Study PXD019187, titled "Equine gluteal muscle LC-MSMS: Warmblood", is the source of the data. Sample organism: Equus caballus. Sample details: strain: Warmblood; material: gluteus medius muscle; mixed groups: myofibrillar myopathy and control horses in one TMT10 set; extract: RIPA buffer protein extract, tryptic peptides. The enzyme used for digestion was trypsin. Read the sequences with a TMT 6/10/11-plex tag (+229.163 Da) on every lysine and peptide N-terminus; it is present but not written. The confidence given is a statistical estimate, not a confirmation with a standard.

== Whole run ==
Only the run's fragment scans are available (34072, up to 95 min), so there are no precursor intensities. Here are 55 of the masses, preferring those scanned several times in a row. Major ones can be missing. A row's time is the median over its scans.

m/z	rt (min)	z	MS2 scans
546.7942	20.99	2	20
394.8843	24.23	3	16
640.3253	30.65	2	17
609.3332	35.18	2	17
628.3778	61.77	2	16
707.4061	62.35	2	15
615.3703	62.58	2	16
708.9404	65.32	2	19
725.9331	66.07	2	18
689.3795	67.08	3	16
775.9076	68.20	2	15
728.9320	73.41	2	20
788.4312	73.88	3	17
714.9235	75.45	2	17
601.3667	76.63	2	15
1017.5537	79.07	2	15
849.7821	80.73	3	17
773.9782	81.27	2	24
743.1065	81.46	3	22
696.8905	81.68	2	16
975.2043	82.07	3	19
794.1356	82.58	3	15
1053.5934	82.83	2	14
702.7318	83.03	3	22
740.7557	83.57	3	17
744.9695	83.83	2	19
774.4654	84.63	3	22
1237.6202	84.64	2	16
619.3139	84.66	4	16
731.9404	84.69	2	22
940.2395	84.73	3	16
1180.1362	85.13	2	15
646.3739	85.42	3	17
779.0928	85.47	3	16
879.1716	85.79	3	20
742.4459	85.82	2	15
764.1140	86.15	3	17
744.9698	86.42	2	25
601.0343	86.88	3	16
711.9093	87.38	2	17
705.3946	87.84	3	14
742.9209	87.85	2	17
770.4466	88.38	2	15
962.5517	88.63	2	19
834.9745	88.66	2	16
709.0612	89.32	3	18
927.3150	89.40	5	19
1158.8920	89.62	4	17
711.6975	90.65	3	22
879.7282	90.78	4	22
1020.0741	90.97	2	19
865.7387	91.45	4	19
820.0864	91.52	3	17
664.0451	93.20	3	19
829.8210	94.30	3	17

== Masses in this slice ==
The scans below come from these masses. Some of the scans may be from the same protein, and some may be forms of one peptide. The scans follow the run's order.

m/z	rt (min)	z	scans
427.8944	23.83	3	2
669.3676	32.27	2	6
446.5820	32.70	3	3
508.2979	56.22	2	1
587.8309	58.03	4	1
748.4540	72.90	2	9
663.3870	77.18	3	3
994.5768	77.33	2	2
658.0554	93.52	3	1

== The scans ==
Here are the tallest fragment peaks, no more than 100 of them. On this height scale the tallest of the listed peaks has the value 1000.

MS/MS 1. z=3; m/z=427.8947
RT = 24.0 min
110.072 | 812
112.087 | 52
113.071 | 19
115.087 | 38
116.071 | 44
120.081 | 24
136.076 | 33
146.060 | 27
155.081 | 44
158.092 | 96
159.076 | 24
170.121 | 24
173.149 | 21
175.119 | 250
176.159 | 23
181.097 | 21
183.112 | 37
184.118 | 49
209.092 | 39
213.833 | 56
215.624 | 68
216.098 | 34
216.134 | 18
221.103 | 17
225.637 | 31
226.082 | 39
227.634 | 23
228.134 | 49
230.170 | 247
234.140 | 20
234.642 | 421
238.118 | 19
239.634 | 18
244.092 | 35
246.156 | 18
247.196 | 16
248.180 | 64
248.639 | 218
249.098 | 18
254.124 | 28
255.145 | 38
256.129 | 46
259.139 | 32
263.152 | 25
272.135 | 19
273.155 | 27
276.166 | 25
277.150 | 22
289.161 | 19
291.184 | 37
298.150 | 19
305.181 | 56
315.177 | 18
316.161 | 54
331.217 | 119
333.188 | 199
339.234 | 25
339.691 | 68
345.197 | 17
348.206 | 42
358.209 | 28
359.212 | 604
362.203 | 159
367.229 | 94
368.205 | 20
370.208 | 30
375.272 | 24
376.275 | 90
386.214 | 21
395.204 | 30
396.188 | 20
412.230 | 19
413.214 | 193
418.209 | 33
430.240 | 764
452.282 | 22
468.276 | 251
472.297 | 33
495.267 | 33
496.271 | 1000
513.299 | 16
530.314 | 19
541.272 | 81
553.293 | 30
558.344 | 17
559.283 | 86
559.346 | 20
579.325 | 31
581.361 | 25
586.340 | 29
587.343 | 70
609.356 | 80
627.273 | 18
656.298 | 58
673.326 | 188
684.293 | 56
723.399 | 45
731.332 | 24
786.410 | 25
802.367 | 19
Interpreted peaks:
Imm-H 110.072
Imm-R-NH3 112.087
int(PG) 155.081
y1-NH3 158.092
int(GT) 159.076
y1 175.119
y4 2+ 215.624
int(NE-CO) 216.098
int(NE-H2O) 226.082
int(LN) 228.134
cleaved tag 230.170
int(PGT-H2O) 238.118
b2-H2O 2+ 239.634
int(NE) 244.092
b2 2+ 248.639
int(PGT) 256.129
y2-NH3 259.139
y2 276.166
b3 2+ 305.181
y3-H2O 315.177
y3-NH3 316.161
a1 331.217
y3 333.188
b1 359.212
b4 2+ 362.203
y4-H2O 412.230
y4-NH3 413.214
b5-NH3 2+ 418.209
y4 430.240
a2 468.276
b2 496.271
y5-H2O 541.272
y5 559.283
a3 581.361
b3 609.356
y6-NH3 656.298
y6 673.326
b4 723.399
y7 786.410
Suggested sequence: EHLNEPGTR - secure
From: Phospholipase A-2-activating protein (PLAA, F7CG24)

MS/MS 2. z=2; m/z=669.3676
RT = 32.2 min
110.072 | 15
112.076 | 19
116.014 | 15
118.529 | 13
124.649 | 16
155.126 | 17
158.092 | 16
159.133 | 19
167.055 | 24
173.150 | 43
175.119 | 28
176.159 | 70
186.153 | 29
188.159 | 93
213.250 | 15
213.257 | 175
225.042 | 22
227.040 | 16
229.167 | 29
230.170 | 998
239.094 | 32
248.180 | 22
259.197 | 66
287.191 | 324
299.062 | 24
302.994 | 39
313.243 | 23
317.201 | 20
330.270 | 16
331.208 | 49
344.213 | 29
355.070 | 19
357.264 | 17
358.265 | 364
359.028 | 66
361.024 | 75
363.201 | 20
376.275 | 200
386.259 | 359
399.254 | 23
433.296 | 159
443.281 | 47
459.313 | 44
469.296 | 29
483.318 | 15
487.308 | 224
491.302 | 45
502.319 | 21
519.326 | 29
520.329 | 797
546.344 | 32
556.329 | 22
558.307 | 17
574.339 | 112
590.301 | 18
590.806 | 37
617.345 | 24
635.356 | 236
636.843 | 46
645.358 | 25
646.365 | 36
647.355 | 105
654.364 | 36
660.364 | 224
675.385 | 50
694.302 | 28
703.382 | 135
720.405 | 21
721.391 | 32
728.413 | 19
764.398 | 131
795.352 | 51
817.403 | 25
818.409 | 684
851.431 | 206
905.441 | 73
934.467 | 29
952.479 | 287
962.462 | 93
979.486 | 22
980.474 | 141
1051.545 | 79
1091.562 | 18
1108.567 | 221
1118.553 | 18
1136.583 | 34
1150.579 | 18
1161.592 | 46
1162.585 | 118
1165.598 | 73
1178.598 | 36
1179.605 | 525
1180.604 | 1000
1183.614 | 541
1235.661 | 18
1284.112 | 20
Interpreted peaks:
cleaved tag 230.170
a1 259.197
b1 287.191
a2 358.265
y1 376.275
b2 386.259
y2 433.296
a3 459.313
b3-H2O 469.296
b3 487.308
y3-H2O 502.319
y3 520.329
a4 546.344
b4-H2O 556.329
b4 574.339
y4-H2O 617.345
y4 635.356
parent-H2O 2+ 660.364
a5 675.385
b5 703.382
y5 764.398
b6 818.409
y6 851.431
b7 905.441
y7-H2O 934.467
y7 952.479
b8 962.462
y8 1051.545
Suggested sequence: GVTSEDSGK - secure
From: Myomesin 2 (MYOM2, F7AS17)

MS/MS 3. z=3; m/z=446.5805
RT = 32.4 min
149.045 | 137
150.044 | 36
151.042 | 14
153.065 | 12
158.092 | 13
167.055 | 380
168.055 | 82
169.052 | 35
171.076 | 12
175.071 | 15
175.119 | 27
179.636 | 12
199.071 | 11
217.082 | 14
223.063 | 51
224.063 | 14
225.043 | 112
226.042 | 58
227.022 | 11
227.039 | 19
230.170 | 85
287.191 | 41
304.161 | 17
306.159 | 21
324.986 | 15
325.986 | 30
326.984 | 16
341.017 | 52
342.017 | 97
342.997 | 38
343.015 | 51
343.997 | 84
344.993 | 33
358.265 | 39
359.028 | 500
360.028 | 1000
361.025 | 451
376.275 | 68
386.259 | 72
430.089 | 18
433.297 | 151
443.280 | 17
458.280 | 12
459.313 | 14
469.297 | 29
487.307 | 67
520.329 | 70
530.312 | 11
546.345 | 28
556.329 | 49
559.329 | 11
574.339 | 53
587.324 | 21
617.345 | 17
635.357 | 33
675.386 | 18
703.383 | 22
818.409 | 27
The same neutral mass as scan 2, at another charge and at about the same time. Recurring here: scan 2's b3, b4, b5, b6, y1, y2, y3 and y4.
Interpreted peaks:
cleaved tag 230.170
b1 287.191
a2 358.265
y1 376.275
b2 386.259
y2 433.297
a3 459.313
b3-H2O 469.297
b3 487.307
y3 520.329
a4 546.345
b4-H2O 556.329
b4 574.339
y4-H2O 617.345
y4 635.357
a5 675.386
b5 703.383
b6 818.409
Suggested sequence: GVTSEDSGK - secure
From: Myomesin 2 (MYOM2, F7AS17)

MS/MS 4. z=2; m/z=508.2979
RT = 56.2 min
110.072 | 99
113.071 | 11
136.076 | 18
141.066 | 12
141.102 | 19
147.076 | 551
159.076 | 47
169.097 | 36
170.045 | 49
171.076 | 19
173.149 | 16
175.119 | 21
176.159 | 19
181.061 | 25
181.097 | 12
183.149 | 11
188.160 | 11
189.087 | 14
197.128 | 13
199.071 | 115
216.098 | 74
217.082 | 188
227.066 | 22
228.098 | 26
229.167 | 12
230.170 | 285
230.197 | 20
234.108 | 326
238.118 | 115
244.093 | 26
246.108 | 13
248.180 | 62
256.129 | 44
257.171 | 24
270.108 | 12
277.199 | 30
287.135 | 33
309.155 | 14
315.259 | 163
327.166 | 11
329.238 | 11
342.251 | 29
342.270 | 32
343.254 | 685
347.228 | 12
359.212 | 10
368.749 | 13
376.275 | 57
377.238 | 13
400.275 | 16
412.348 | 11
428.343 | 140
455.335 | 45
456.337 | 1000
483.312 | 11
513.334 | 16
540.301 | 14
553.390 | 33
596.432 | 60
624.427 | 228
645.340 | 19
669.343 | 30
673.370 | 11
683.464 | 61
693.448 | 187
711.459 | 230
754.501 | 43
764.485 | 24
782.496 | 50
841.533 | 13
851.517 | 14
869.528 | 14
Interpreted peaks:
int(AS-H2O) 141.066
int(PA-CO) 141.102
y1 147.076
int(AS) 159.076
int(PA) 169.097
y2-H2O 216.098
y2-NH3 217.082
int(SAS-H2O) 228.098
cleaved tag 230.170
y2 234.108
int(PAS-H2O) 238.118
int(SAS) 246.108
int(PAS) 256.129
y3-H2O 287.135
a1 315.259
int(PASA) 327.166
b1 343.254
a2 428.343
b2 456.337
b3 553.390
a4 596.432
b4 624.427
a5 683.464
b5-H2O 693.448
b5 711.459
a6 754.501
b6-H2O 764.485
b6 782.496
a7 841.533
b7-H2O 851.517
b7 869.528
Suggested sequence: LIPASASQ - secure
From: Myomesin 2 (MYOM2, F7AS17)

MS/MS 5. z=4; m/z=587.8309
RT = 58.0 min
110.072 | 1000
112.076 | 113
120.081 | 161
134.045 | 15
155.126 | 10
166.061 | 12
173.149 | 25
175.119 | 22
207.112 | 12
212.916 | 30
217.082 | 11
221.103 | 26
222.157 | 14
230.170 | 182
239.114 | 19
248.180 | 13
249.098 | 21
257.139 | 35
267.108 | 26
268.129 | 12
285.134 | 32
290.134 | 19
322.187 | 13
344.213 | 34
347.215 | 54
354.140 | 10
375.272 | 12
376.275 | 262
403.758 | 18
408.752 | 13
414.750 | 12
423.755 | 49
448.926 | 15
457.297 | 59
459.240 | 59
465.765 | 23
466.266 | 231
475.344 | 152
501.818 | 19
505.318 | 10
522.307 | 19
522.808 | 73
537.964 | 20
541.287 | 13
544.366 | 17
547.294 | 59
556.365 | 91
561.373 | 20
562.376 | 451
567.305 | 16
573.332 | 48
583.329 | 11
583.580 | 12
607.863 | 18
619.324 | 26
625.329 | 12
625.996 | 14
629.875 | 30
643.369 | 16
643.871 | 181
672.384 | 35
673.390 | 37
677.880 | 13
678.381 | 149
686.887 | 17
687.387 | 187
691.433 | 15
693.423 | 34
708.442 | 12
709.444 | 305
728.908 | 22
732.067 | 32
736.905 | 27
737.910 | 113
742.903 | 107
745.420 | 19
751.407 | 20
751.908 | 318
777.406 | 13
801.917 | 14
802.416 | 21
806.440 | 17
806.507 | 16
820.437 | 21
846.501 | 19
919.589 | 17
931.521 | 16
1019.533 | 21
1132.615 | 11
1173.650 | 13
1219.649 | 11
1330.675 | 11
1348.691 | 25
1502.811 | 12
Interpreted peaks:
Imm-H 110.072
Imm-F 120.081
int(SE) 217.082
cleaved tag 230.170
int(EH-CO) 239.114
int(EH-H2O) 249.098
int(HF-CO) 257.139
int(EH) 267.108
int(HF) 285.134
b1 344.213
int(SEH) 354.140
y1 376.275
b3 2+ 408.752
y5-H2O 2+ 414.750
y5 2+ 423.755
b2 459.240
b4 2+ 466.266
y2 475.344
b5 2+ 522.808
y3-H2O 544.366
b10 3+ 547.294
y3 562.376
parent-H2O 4+ 583.329
parent-NH3 4+ 583.580
b12 3+ 625.329
b7 2+ 643.871
b8-H2O 2+ 678.381
b8 2+ 687.387
y4-H2O 691.433
y4 709.444
b9-H2O 2+ 742.903
b9 2+ 751.908
b10 2+ 820.437
y5 846.501
b4 931.521
b6 1173.650
b9 1502.811
Suggested sequence: NDKDIELSEHFSVK - secure
From: Myomesin 2 (MYOM2, F7AS17)

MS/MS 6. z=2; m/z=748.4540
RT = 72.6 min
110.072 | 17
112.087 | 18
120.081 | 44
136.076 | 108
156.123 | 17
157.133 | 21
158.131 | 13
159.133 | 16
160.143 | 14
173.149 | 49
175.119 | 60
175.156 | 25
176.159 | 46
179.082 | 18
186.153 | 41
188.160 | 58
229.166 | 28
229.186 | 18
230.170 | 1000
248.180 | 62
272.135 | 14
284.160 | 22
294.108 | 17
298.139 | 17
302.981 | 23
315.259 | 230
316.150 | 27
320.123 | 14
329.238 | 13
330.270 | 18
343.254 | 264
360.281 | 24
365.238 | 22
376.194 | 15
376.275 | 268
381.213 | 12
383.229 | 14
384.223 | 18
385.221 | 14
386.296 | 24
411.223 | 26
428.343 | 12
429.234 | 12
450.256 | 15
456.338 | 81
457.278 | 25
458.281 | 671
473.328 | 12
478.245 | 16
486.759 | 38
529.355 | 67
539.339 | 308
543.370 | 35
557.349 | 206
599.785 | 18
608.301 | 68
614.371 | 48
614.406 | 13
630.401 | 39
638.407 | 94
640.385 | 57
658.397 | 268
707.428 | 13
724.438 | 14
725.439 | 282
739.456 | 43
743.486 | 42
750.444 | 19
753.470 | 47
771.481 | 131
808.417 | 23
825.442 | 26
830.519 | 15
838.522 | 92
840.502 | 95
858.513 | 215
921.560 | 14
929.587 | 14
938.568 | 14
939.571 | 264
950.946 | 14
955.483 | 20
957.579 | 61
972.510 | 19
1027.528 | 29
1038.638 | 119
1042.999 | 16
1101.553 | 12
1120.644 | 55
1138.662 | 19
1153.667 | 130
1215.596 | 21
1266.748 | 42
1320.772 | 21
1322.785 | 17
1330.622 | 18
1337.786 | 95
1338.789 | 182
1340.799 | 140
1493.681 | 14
Interpreted peaks:
Imm-Y 136.076
cleaved tag 230.170
int(DVT-H2O) 298.139
a1 315.259
int(DVT) 316.150
b1 343.254
y1 376.275
int(DVTI) 429.234
b2 458.281
a3 529.355
y2 539.339
b3 557.349
a4 630.401
y3 638.407
b4-H2O 640.385
b4 658.397
y4-H2O 707.428
y4 725.439
parent-H2O 2+ 739.456
a5 743.486
b5-H2O 753.470
b5 771.481
a6 830.519
y5 838.522
b6-H2O 840.502
b6 858.513
y6-H2O 921.560
a7 929.587
y6 939.571
b7 957.579
y7 1038.638
b8 1120.644
y8 1153.667
Suggested sequence: IDVTISVYK - secure
From: Myomesin 2 (MYOM2, F7AS17)

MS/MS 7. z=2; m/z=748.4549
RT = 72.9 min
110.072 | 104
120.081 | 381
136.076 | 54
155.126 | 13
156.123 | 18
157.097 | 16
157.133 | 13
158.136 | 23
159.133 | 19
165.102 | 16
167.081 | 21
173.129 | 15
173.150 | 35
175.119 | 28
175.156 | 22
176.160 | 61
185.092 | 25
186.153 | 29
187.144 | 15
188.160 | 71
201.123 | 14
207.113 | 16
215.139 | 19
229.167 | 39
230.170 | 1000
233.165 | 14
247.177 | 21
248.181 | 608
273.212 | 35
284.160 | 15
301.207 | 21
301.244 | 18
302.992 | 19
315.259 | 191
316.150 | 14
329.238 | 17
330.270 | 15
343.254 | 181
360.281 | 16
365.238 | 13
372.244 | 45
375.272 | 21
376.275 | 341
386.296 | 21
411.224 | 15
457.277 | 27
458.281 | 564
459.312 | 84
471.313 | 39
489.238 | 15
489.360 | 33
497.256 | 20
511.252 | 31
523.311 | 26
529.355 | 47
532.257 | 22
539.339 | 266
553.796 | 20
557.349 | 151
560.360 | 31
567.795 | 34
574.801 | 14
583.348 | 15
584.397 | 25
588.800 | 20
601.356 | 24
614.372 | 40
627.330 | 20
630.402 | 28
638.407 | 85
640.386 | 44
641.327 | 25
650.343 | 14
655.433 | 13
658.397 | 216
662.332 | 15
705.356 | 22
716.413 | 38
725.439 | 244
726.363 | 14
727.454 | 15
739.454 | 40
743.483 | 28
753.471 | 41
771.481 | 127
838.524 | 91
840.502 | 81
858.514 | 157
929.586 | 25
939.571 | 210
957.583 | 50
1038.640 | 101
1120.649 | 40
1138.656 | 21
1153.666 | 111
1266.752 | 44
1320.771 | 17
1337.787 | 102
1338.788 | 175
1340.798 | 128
Same precursor as scan 6 and at about the same time. Recurring here: that scan's y1, y2, y3, y4, y5, y6, y7 and y8.
Interpreted peaks:
Imm-Y 136.076
int(VT-CO) 173.129
int(TI-CO) 187.144
int(VT) 201.123
int(TI) 215.139
cleaved tag 230.170
a1 315.259
int(DVT) 316.150
b1 343.254
y1 376.275
b2 458.281
a3 529.355
y2 539.339
b3 557.349
a4 630.402
y3 638.407
b4-H2O 640.386
b4 658.397
y4 725.439
parent-H2O 2+ 739.454
a5 743.483
b5-H2O 753.471
b5 771.481
y5 838.524
b6-H2O 840.502
b6 858.514
a7 929.586
y6 939.571
b7 957.583
y7 1038.640
b8 1120.649
y8 1153.666
Suggested sequence: IDVTISVYK - secure
From: Myomesin 2 (MYOM2, F7AS17)

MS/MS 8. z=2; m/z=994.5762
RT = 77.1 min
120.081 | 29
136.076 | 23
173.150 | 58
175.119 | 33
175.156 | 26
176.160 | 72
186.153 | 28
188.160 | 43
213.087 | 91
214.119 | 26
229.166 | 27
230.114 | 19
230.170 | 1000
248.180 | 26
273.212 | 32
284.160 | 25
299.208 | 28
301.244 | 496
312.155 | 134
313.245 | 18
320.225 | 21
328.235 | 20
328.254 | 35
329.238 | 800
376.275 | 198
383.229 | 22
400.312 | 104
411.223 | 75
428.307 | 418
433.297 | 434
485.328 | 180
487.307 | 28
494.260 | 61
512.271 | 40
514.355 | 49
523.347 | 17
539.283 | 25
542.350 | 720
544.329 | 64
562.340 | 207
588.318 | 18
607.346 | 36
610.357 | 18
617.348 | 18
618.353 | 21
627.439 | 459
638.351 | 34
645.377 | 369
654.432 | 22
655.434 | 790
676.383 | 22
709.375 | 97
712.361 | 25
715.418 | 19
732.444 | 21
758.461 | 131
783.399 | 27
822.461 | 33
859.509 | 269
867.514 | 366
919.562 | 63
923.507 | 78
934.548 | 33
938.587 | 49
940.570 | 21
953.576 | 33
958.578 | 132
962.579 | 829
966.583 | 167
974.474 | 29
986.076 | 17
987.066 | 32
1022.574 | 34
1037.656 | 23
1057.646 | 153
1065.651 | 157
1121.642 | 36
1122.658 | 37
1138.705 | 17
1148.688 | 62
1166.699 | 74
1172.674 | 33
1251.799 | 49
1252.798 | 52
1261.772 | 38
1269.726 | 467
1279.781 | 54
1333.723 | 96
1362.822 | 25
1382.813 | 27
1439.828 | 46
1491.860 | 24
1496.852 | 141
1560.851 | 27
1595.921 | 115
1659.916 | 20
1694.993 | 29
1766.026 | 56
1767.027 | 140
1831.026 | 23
Interpreted peaks:
int(PD) 213.087
int(VGG) 214.119
cleaved tag 230.170
a1 301.244
int(PDV) 312.155
b1 329.238
y1 376.275
a2 400.312
int(PDVV) 411.223
b2 428.307
y2 433.297
b3 485.328
int(PDVVT) 512.271
a4 514.355
b4 542.350
y3-H2O 544.329
y3 562.340
a5 627.439
y4-CH4SO 645.377
b5 655.434
y4 709.375
y5-CH4SO 758.461
y5 822.461
y6-CH4SO 859.509
b7 867.514
y6 923.507
a8 938.587
y7-CH4SO 958.578
parent-CH4SO 2+ 962.579
b8 966.583
y7 1022.574
a9 1037.656
y8-CH4SO 1057.646
b9 1065.651
y8 1121.642
a10 1138.705
b10-H2O 1148.688
b10 1166.699
y9-CH4SO 1172.674
b11-H2O 1261.772
y10-CH4SO 1269.726
b11 1279.781
y10 1333.723
b12-CH4SO 1362.822
y11-CH4SO 1382.813
y12-CH4SO 1439.828
b13-CH4SO 1491.860
y13-CH4SO 1496.852
y13 1560.851
y14-CH4SO 1595.921
y14 1659.916
Suggested sequence: VVGGLPDVVTIM(+15.99)EGK - secure
From: Myomesin 2 (MYOM2, F7AS17)

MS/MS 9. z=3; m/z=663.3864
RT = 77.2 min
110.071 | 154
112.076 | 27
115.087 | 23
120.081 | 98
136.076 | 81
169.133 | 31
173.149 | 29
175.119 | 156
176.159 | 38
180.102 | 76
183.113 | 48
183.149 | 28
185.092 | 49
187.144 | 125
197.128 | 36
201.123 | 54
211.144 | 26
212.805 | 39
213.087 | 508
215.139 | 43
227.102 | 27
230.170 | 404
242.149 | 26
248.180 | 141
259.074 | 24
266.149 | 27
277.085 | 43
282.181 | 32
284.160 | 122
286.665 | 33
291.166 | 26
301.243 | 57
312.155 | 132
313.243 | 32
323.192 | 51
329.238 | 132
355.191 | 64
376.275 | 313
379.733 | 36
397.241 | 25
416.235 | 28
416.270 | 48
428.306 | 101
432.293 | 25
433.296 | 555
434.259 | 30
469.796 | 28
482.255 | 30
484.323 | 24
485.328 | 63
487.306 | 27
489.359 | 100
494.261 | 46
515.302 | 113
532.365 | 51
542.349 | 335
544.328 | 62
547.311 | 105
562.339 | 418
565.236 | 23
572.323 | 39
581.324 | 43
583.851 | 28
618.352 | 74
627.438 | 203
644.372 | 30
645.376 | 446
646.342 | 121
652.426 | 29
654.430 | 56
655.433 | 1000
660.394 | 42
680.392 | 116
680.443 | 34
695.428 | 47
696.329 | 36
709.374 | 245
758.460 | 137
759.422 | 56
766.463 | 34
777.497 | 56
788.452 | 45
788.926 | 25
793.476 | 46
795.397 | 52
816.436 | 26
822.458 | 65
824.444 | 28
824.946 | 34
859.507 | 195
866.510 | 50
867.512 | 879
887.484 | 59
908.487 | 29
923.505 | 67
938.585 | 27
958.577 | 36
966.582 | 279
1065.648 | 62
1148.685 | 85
Same neutral mass as scan 8, in a different charge state and at about the same time. Shared peaks include scan 8's b8, b9, y1, y2, y3, y4, y5 and y6.
Interpreted peaks:
int(VT-H2O) 183.113
int(LP-CO) 183.149
int(PD-CO) 185.092
int(TI-CO) 187.144
int(TI-H2O) 197.128
int(VT) 201.123
int(LP) 211.144
int(PD) 213.087
int(TI) 215.139
cleaved tag 230.170
int(M(+15.99)E-H2O) 259.074
int(M(+15.99)E) 277.085
a1 301.243
int(PDV) 312.155
y4-CH4SO 2+ 323.192
b1 329.238
y4 2+ 355.191
y1 376.275
y2-NH3 416.270
b2 428.306
y2 433.296
b3 485.328
b4 542.349
y3-H2O 544.328
y3 562.339
a5 627.438
y4-CH4SO 645.376
b5 655.433
y4 709.374
y5-CH4SO 758.460
y5 822.458
y6-CH4SO 859.507
b7 867.512
y6 923.505
a8 938.585
y7-CH4SO 958.577
b8 966.582
b9 1065.648
b10-H2O 1148.685
Suggested sequence: VVGGLPDVVTIM(+15.99)EGK - secure
From: Myomesin 2 (MYOM2, F7AS17)

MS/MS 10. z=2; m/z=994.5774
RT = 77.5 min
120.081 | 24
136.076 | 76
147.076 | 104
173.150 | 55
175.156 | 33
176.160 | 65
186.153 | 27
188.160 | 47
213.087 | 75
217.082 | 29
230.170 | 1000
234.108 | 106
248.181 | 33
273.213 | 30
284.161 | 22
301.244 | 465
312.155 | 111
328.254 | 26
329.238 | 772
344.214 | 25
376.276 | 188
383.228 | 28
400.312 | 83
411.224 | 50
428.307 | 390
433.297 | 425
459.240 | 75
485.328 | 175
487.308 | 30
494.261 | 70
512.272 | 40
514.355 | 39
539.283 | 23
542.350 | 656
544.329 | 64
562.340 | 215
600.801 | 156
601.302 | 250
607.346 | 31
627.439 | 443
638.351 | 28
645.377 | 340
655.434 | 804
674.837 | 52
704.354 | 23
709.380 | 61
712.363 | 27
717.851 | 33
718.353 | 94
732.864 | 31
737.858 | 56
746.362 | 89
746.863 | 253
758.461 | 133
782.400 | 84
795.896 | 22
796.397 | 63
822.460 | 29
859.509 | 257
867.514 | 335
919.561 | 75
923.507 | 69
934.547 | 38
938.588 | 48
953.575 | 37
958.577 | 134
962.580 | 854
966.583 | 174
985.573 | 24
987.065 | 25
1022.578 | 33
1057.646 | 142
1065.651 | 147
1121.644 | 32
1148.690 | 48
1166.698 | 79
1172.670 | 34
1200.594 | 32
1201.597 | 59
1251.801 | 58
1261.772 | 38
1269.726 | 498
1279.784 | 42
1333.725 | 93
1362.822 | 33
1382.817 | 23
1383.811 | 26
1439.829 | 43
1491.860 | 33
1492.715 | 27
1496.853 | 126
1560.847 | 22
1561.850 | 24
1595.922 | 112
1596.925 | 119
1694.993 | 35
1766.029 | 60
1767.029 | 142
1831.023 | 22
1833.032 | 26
Same precursor as scan 8 and at about the same time. The peaks in common include scan 8's y3, y4, y5, y6, y7, y8, y10 and y13.
Interpreted peaks:
int(PD) 213.087
cleaved tag 230.170
a1 301.244
int(PDV) 312.155
b1 329.238
y1 376.276
a2 400.312
int(PDVV) 411.224
b2 428.307
y2 433.297
b3 485.328
int(PDVVT) 512.272
a4 514.355
b4 542.350
y3-H2O 544.329
y3 562.340
a5 627.439
y4-CH4SO 645.377
b5 655.434
y4 709.380
y5-CH4SO 758.461
y5 822.460
y6-CH4SO 859.509
b7 867.514
y6 923.507
a8 938.588
y7-CH4SO 958.577
parent-CH4SO 2+ 962.580
b8 966.583
parent-H2O 2+ 985.573
y7 1022.578
y8-CH4SO 1057.646
b9 1065.651
y8 1121.644
b10-H2O 1148.690
b10 1166.698
y9-CH4SO 1172.670
b11-H2O 1261.772
y10-CH4SO 1269.726
b11 1279.784
y10 1333.725
b12-CH4SO 1362.822
y11-CH4SO 1382.817
y11-CH4SO isotope 1383.811
y12-CH4SO 1439.829
b13-CH4SO 1491.860
y13-CH4SO 1496.853
y13 1560.847
y13 isotope 1561.850
y14-CH4SO 1595.922
y14-CH4SO isotope 1596.925
Suggested sequence: VVGGLPDVVTIM(+15.99)EGK - secure
From: Myomesin 2 (MYOM2, F7AS17)

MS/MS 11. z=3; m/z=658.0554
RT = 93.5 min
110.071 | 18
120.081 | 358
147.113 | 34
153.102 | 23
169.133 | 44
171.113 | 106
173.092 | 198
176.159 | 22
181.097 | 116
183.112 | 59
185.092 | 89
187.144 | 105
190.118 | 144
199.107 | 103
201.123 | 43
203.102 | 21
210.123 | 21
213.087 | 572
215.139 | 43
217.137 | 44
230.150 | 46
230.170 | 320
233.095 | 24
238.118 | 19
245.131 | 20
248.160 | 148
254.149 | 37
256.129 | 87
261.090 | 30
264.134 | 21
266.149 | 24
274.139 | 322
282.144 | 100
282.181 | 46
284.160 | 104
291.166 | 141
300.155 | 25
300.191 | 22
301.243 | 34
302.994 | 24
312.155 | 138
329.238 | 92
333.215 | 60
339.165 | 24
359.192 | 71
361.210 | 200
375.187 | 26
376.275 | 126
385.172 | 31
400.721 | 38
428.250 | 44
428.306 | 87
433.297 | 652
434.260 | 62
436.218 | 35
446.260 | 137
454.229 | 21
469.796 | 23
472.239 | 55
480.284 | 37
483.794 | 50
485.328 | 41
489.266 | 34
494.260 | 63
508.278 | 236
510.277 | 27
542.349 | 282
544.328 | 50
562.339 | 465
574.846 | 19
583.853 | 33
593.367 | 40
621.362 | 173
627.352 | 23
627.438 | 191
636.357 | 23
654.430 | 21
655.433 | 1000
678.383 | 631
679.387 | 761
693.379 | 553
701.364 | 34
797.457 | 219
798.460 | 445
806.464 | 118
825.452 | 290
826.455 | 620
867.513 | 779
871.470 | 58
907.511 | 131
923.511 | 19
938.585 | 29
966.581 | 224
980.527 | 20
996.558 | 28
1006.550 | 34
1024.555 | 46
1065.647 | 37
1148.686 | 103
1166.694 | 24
Compared with scan 9, this peptide measures about 15.99 Da lighter. The peaks in common include scan 9's b4, b5, b7, b8, b9, y1, y2 and y3. Shifted by that mass: scan 9's y4 to 693.379, y5 to 806.464, y6 to 907.511.
Interpreted peaks:
cleaved tag 230.170
int(VVT-H2O) 282.181
int(VVT) 300.191
a1 301.243
int(PDV) 312.155
b1 329.238
y1 376.275
b2 428.306
y2 433.297
b3 485.328
b4 542.349
y3-H2O 544.328
y3 562.339
a5 627.438
b5 655.433
y4 693.379
y5 806.464
b7 867.513
y6 907.511
a8 938.585
b8 966.581
b9 1065.647
b10-H2O 1148.686
b10 1166.694
Suggested sequence: VVGGLPDVVTIMEGK - secure
From: Myomesin 2 (MYOM2, F7AS17)

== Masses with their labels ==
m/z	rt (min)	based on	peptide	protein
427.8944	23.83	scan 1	EHLNEPGTR	PLAA
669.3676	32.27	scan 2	GVTSEDSGK	MYOM2
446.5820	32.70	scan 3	GVTSEDSGK	MYOM2
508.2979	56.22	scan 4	LIPASASQ	MYOM2
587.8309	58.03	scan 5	NDKDIELSEHFSVK	MYOM2
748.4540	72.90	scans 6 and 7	IDVTISVYK	MYOM2
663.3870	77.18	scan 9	VVGGLPDVVTIM(+15.99)EGK	MYOM2
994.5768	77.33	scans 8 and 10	VVGGLPDVVTIM(+15.99)EGK	MYOM2
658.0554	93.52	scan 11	VVGGLPDVVTIMEGK	MYOM2

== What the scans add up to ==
- Scans 2, 3, 4, 5, 6, 7, 8, 9, 10 and 11: 5 peptides of Myomesin 2 (MYOM2, F7AS17). These scans cover residues 1372-1386, 1407-1420, 1433-1441, 1455-1463 and 1481-1488 of its 1488 residues.